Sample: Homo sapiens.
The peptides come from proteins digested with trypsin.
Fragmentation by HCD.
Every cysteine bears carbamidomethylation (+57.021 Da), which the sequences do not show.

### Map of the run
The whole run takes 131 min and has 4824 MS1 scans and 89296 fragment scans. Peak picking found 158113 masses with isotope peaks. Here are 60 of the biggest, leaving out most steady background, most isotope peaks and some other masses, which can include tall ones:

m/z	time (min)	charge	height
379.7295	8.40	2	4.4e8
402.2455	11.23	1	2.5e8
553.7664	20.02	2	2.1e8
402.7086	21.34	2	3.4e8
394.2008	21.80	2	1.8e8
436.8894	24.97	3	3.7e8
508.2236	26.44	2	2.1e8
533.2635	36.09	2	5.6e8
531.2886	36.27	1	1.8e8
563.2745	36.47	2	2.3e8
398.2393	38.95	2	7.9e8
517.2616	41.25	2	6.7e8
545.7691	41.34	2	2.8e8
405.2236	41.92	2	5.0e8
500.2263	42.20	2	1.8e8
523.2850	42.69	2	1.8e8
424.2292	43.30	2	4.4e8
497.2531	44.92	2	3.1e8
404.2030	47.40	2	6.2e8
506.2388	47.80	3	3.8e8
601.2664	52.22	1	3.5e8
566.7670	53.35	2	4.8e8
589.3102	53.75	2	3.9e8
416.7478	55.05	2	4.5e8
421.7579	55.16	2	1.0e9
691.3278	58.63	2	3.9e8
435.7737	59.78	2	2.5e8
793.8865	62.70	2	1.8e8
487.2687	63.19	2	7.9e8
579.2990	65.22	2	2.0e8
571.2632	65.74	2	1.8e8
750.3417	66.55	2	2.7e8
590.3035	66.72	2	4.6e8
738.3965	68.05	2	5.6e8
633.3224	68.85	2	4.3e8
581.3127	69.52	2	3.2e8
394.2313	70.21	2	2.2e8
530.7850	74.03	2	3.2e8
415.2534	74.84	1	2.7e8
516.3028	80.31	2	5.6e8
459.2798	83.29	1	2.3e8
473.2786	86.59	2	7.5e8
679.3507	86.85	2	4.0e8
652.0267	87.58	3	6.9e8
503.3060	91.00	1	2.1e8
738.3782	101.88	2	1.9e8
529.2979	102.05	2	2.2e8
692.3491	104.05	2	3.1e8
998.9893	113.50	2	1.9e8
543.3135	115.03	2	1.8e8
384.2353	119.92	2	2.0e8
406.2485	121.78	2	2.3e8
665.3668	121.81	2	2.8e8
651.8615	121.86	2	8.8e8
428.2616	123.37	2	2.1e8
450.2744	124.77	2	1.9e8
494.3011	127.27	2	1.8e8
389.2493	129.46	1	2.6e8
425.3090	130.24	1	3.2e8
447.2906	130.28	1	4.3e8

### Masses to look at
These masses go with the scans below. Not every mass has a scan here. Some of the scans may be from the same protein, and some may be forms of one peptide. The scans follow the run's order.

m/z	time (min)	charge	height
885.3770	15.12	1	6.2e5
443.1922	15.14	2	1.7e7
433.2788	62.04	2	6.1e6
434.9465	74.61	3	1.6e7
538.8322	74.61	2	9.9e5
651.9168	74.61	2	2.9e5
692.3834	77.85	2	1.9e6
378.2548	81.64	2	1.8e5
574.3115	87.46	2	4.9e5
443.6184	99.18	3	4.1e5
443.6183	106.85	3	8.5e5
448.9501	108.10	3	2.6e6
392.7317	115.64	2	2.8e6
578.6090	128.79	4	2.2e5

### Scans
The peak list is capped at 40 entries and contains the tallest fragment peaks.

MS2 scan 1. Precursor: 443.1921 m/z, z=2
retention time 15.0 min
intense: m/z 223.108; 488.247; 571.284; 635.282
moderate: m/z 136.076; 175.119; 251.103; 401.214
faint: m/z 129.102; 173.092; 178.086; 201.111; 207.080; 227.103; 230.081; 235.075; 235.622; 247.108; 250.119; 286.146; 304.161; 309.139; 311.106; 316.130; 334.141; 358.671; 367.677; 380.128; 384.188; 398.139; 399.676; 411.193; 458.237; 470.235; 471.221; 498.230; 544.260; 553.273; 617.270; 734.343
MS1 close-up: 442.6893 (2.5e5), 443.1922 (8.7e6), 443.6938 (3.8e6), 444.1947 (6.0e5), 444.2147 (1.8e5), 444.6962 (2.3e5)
Matched peaks: 136.08 [immonium Y], 175.12 [y1], 207.08 [int. M[Oxidation]S-28], 223.11 [a2], 227.10 [int. PE], 235.08 [int. M[Oxidation]S], 235.62 [y4-18^2], 251.10 [b2], 304.16 [y2], 309.14 [y5-18^2], 311.11 [int. YM[Oxidation]], 334.14 [b3-64], 367.68 [y6-64^2], 380.13 [b3-18], 384.19 [y3-17], 398.14 [b3], 399.68 [y6^2], 401.21 [y3], 411.19 [precursor-64^2], 470.24 [y4-18], 471.22 [y4-17], 488.25 [y4], 571.28 [y5-64], 617.27 [y5-18], 635.28 [y5], 734.34 [y6-64]
Proposed peptide: SYM[Oxidation]SPER
How sure: confident, 99%
Other contenders: none in contention
Protein: Dual specificity mitogen-activated protein kinase kinase 1 (MAP2K1, Q02750)

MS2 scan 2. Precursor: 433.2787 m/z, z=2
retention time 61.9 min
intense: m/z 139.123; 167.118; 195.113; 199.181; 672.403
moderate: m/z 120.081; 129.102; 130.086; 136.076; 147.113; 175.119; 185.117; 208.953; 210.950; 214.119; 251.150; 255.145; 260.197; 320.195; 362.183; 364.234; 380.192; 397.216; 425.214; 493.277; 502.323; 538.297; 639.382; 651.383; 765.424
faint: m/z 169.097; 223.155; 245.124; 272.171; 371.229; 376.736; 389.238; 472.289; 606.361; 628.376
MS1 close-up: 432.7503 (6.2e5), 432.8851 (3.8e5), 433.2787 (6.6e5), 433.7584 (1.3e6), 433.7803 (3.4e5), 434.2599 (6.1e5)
Matched peaks: 129.10 [y1-18], 130.09 [y1-17], 147.11 [y1], 199.18 [a2], 260.20 [y2], 320.20 [y5^2], 362.18 [int. HLE-18], 364.23 [b3], 371.23 [y3-18], 376.74 [y6^2], 380.19 [int. HLE], 389.24 [y3], 493.28 [int. IHLE], 502.32 [y4], 606.36 [b5], 639.38 [y5]
Proposed peptide: LIHLEIK
How sure: confident, 99%
Other contenders: none in contention
Protein: Dual specificity mitogen-activated protein kinase kinase 1 (MAP2K1, Q02750) (or a close relative)

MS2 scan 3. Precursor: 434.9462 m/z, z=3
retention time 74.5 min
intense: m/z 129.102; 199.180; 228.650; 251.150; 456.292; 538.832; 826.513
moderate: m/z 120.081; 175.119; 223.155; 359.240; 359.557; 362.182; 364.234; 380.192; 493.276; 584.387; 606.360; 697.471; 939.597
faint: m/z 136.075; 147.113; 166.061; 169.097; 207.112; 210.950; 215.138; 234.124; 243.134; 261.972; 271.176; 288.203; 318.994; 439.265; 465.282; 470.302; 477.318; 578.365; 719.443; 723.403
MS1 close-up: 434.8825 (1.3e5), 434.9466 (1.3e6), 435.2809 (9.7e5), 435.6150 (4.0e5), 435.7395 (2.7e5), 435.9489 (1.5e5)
Relative to scan 2, this peptide measures about 437.27 Da heavier. The peaks in common include that scan's b3 and b5. Moved by the same mass, divided by the ion's charge: that scan's y1 to 584.39 (y5 here), y2 to 697.47 (y6 here), y3 to 826.51 (y7 here), y4 to 939.60 (y8 here), y5^2 to 538.83 (y9^2 here).
Matched peaks: 169.10 [int. PA], 175.12 [y1], 199.18 [a2], 215.14 [int. LE-28], 223.16 [int. IH-28], 228.65 [y4^2], 243.13 [int. LE], 251.15 [int. IH], 271.18 [y2-17], 288.20 [y2], 359.24 [y3], 359.56 [y9^3], 362.18 [int. HLE-18], 364.23 [b3], 380.19 [int. HLE], 439.27 [y4-17], 456.29 [y4], 470.30 [y8^2], 477.32 [b4], 493.28 [int. IHLE], 538.83 [y9^2], 578.37 [a5], 584.39 [y5], 606.36 [b5], 697.47 [y6], 719.44 [b6], 826.51 [y7], 939.60 [y8]
Proposed peptide: LIHLEIKPAIR
How sure: confident, 99%
Other contenders: none in contention
Protein: Dual specificity mitogen-activated protein kinase kinase 1 (MAP2K1, Q02750) (or a close relative)

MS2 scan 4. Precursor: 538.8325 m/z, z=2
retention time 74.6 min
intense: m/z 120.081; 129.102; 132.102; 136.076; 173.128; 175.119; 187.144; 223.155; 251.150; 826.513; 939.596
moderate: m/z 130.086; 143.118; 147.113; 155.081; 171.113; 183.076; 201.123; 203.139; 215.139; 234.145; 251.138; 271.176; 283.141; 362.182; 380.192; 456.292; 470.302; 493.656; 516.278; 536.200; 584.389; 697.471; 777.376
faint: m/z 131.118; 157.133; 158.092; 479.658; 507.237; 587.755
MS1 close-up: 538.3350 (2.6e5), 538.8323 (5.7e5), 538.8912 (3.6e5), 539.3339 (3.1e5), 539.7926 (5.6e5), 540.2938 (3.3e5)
Compared with scan 3, the neutral mass is about 226.17 Da lighter. The two peak together, so the shorter may have broken off the longer in the ion source. Recurring here: scan 3's y1, y4, y5, y6, y7, y8 and y8^2. Shifted by that mass: scan 3's b4 to 251.15 (b2 here), b5 to 380.19 (b3 here).
Matched peaks: 158.09 [y1-17], 175.12 [y1], 223.16 [a2], 251.15 [b2], 271.18 [y2-17], 362.18 [b3-18], 380.19 [b3], 456.29 [y4], 470.30 [y8^2], 584.39 [y5], 697.47 [y6], 826.51 [y7], 939.60 [y8]
Proposed peptide: HLEIKPAIR
How sure: confident, 99%
Other contenders: none in contention
Protein: Dual specificity mitogen-activated protein kinase kinase 1 (MAP2K1, Q02750) (or a close relative)

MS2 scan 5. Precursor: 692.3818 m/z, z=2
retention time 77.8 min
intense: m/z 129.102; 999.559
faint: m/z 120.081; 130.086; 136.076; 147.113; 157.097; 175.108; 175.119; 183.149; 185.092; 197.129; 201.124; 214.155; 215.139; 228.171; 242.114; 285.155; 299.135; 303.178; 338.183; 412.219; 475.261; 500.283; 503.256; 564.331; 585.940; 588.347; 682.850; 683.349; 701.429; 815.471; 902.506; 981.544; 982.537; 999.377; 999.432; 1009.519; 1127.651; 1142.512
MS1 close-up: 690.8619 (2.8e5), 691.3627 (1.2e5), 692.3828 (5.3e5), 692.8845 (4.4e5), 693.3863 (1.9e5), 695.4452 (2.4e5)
Matched peaks: 157.10 [int. PS-28], 175.12 [y1], 185.09 [int. PS], 228.17 [int. VK], 299.14 [int. PSN], 412.22 [int. PSNI], 475.26 [y4], 500.28 [y9^2], 564.33 [y10^2], 588.35 [y5], 701.43 [y6], 815.47 [y7], 902.51 [y8], 981.54 [y9-18], 982.54 [y9-17], 999.56 [y9], 1127.65 [y10]
Proposed peptide: [Acetyl]-DVKPSNILVNSR
How sure: probable, 85%
Other contenders: none in contention
Protein: Dual specificity mitogen-activated protein kinase kinase 1 (MAP2K1, Q02750) (or a close relative)

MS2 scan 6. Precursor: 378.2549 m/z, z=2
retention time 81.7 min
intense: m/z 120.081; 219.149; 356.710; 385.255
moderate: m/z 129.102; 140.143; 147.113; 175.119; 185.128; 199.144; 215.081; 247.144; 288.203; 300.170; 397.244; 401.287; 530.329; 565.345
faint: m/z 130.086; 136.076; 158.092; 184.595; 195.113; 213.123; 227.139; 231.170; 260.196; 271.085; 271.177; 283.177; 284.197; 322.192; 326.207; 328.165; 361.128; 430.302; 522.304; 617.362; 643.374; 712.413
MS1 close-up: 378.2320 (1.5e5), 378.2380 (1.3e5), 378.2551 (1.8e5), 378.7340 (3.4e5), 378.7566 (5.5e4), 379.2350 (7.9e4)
Matched peaks: 129.10 [y1-18], 130.09 [y1-17], 147.11 [y1], 185.13 [a2], 195.11 [b2-18], 213.12 [b2], 260.20 [y2], 326.21 [b3], 397.24 [b4], 430.30 [y4]
Proposed peptide: [Delta:H(2)C(2)]-VSIAVIK
How sure: possible, 40%
Other contenders: none in contention
Protein: Dual specificity mitogen-activated protein kinase kinase 1 (MAP2K1, Q02750), if the peptide is right

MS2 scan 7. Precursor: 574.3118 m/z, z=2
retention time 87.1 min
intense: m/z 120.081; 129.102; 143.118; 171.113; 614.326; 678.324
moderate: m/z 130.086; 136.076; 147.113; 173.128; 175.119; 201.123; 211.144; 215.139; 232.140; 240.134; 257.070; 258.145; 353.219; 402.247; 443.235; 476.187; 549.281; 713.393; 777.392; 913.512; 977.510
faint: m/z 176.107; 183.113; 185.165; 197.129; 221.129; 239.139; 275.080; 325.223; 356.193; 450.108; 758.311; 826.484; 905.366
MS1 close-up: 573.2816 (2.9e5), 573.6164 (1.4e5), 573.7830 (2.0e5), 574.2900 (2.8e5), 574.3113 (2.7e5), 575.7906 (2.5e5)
Matched peaks: 143.12 [a2], 171.11 [b2], 175.12 [y1], 232.14 [y2], 240.13 [b3-18], 258.15 [b3], 353.22 [b4-18], 402.25 [y4], 549.28 [y5], 614.33 [y6-64], 678.32 [y6], 713.39 [y7-64], 777.39 [y7], 826.48 [y8-64], 913.51 [y9-64], 977.51 [y9]
Proposed peptide: GLSLVEM[Oxidation]AVGR
How sure: confident, 99%
Other contenders: none in contention
Protein: Dual specificity mitogen-activated protein kinase kinase 1 (MAP2K1, Q02750)

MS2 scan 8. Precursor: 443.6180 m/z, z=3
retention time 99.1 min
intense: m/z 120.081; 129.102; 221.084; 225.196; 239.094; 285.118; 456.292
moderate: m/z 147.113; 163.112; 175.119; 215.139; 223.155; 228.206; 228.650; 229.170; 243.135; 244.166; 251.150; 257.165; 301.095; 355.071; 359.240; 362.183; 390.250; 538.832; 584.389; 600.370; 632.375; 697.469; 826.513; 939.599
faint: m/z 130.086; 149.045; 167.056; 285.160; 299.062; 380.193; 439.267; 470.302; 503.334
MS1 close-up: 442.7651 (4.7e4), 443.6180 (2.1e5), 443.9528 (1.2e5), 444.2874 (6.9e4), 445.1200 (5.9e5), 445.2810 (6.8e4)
Against scan 3, this peptide measures about 26.02 Da heavier. Shared peaks include scan 3's y4, y4^2, y5, y6, y7, y8, y8^2 and y9^2. Moved by the same mass: that scan's b3 to 390.25, b4 to 503.33, b5 to 632.38.
Matched peaks: 175.12 [y1], 215.14 [int. LE-28], 223.16 [int. IH-28], 225.20 [a2], 228.65 [y4^2], 243.14 [int. LE], 251.15 [int. IH], 359.24 [y3], 362.18 [int. HLE-18], 380.19 [int. HLE], 390.25 [b3], 439.27 [y4-17], 456.29 [y4], 470.30 [y8^2], 503.33 [b4], 538.83 [y9^2], 584.39 [y5], 632.38 [b5], 697.47 [y6], 826.51 [y7], 939.60 [y8]
Proposed peptide: [Delta:H(2)C(2)]-LIHLEIKPAIR
How sure: probable, 85%
Other contenders: none in contention
Protein: Dual specificity mitogen-activated protein kinase kinase 1 (MAP2K1, Q02750) (or a close relative)

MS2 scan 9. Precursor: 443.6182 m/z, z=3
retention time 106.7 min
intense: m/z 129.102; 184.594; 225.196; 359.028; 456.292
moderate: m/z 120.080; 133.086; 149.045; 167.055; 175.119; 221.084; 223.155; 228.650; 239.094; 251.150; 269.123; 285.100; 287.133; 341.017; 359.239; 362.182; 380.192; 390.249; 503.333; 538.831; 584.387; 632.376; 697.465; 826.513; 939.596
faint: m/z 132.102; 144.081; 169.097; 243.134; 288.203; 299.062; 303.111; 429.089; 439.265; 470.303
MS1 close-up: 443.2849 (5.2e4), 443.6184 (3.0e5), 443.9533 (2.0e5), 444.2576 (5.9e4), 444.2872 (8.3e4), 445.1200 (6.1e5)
Same precursor as scan 8, but 8 min later. Recurring here: that scan's y4, y4^2, y5, y6, y7, y8, y8^2 and y9^2.
Matched peaks: 175.12 [y1], 225.20 [a2], 228.65 [y4^2], 288.20 [y2], 359.24 [y3], 362.18 [int. HLE-18], 380.19 [int. HLE], 390.25 [b3], 439.27 [y4-17], 456.29 [y4], 470.30 [y8^2], 503.33 [b4], 538.83 [y9^2], 584.39 [y5], 632.38 [b5], 697.47 [y6], 826.51 [y7], 939.60 [y8]
Proposed peptide: [Delta:H(2)C(2)]-LIHLEIKPAIR
How sure: probable, 85%
Other contenders: none in contention
Protein: Dual specificity mitogen-activated protein kinase kinase 1 (MAP2K1, Q02750) (or a close relative)

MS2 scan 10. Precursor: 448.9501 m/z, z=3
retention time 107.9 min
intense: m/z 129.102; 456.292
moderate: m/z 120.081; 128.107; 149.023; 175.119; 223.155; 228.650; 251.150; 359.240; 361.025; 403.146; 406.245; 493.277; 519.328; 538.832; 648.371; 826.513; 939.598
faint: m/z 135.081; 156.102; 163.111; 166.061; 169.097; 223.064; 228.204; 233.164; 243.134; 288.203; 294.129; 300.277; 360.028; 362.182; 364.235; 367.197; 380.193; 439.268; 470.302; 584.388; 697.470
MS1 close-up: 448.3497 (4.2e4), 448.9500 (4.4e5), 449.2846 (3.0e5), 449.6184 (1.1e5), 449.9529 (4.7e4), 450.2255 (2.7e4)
Compared with scan 3, the neutral mass is about 42.01 Da heavier. The peaks in common include that scan's y4, y4^2, y5, y6, y7, y8, y8^2 and y9^2. Moved by the same mass: that scan's b3 to 406.25, b4 to 519.33, b5 to 648.37.
Matched peaks: 128.11 [a1], 156.10 [b1], 169.10 [int. PA], 175.12 [y1], 223.16 [int. IH-28], 228.65 [y4^2], 243.13 [int. LE], 251.15 [int. IH], 288.20 [y2], 359.24 [y3], 362.18 [int. HLE-18], 364.24 [int. IHL], 380.19 [int. HLE], 406.25 [b3], 439.27 [y4-17], 456.29 [y4], 470.30 [y8^2], 493.28 [int. IHLE], 519.33 [b4], 538.83 [y9^2], 584.39 [y5], 648.37 [b5], 697.47 [y6], 826.51 [y7], 939.60 [y8]
Proposed peptide: [Acetyl]-LIHLEIKPAIR
How sure: probable, 90%
Other contenders: none in contention
Protein: Dual specificity mitogen-activated protein kinase kinase 1 (MAP2K1, Q02750) (or a close relative)

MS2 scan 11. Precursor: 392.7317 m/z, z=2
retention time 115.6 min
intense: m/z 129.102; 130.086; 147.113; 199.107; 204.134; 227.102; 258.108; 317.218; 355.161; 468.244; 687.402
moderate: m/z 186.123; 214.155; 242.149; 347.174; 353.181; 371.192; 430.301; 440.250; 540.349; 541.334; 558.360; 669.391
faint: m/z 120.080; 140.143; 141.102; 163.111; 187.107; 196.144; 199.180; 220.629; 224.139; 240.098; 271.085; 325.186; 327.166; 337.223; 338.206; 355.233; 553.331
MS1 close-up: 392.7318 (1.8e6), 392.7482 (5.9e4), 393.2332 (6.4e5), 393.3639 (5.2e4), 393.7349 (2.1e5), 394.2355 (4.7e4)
Matched peaks: 129.10 [y1-18], 130.09 [y1-17], 147.11 [y1], 186.12 [y2-18], 187.11 [y2-17], 199.11 [a2], 204.13 [y2], 214.16 [int. QI-28], 227.10 [b2], 240.10 [int. EQ-18], 242.15 [int. QI], 258.11 [int. EQ], 317.22 [y3], 327.17 [a3], 353.18 [int. EQI-18], 355.16 [b3], 355.23 [int. QIL], 371.19 [int. EQI], 430.30 [y4], 440.25 [a4], 468.24 [b4], 541.33 [y5-17], 558.36 [y5], 669.39 [y6-18], 687.40 [y6]
Proposed peptide: PEQILGK
How sure: confident, 99%
Other contenders: none in contention
Protein: Dual specificity mitogen-activated protein kinase kinase 1 (MAP2K1, Q02750)

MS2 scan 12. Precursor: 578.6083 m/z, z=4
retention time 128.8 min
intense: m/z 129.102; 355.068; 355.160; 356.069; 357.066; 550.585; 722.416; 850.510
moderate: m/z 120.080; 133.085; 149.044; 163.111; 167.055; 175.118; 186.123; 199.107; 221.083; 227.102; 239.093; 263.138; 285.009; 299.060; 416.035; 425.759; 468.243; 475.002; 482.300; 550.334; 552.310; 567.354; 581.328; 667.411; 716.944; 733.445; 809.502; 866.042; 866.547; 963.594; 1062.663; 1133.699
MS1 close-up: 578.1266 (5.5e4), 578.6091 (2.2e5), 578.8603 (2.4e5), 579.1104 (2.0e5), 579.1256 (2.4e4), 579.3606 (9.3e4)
Matched peaks: 175.12 [y1], 355.16 [int. PEQ], 425.76 [y7^2], 468.24 [b4], 482.30 [y8^2], 550.33 [y20^4], 550.59 [y20^4 13C], 552.31 [y4], 567.35 [y10^2], 581.33 [b5], 667.41 [y12^2], 716.94 [y13^2], 722.42 [y6], 733.45 [y20^3], 809.50 [y15^2], 850.51 [y7], 866.04 [y16^2], 866.55 [y16^2 13C], 963.59 [y8], 1062.66 [y9], 1133.70 [y10]
Proposed peptide: IPEQILGKVSIAVIKGLTYLR
How sure: confident, 99%
Other contenders: none in contention
Protein: Dual specificity mitogen-activated protein kinase kinase 1 (MAP2K1, Q02750)

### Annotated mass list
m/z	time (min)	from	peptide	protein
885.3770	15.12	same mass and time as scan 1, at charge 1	SYM[Oxidation]SPER	MAP2K1
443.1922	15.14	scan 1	SYM[Oxidation]SPER	MAP2K1
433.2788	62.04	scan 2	LIHLEIK	MAP2K1 (or a close relative)
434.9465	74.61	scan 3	LIHLEIKPAIR	MAP2K1 (or a close relative)
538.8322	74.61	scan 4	HLEIKPAIR	MAP2K1 (or a close relative)
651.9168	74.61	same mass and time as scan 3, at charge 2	LIHLEIKPAIR	MAP2K1 (or a close relative)
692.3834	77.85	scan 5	[Acetyl]-DVKPSNILVNSR	MAP2K1 (or a close relative)
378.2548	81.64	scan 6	[Delta:H(2)C(2)]-VSIAVIK (only a guess)	MAP2K1, if the peptide is right
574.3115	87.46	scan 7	GLSLVEM[Oxidation]AVGR	MAP2K1
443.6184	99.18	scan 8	[Delta:H(2)C(2)]-LIHLEIKPAIR	MAP2K1 (or a close relative)
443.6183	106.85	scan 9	[Delta:H(2)C(2)]-LIHLEIKPAIR	MAP2K1 (or a close relative)
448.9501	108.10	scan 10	[Acetyl]-LIHLEIKPAIR	MAP2K1 (or a close relative)
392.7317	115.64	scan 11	PEQILGK	MAP2K1
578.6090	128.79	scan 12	IPEQILGKVSIAVIKGLTYLR	MAP2K1

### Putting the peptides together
- Scans 1, 2, 3, 4, 5, 7, 8, 9, 10, 11 and 12: 8 peptides of Dual specificity mitogen-activated protein kinase kinase 1 (MAP2K1, Q02750). These scans cover residues 98-108, 161-181, 190-201, 228-234 and 250-260 of its 393 residues. 4 of the peptides could also come from a close relative. Scan 6 may belong here too.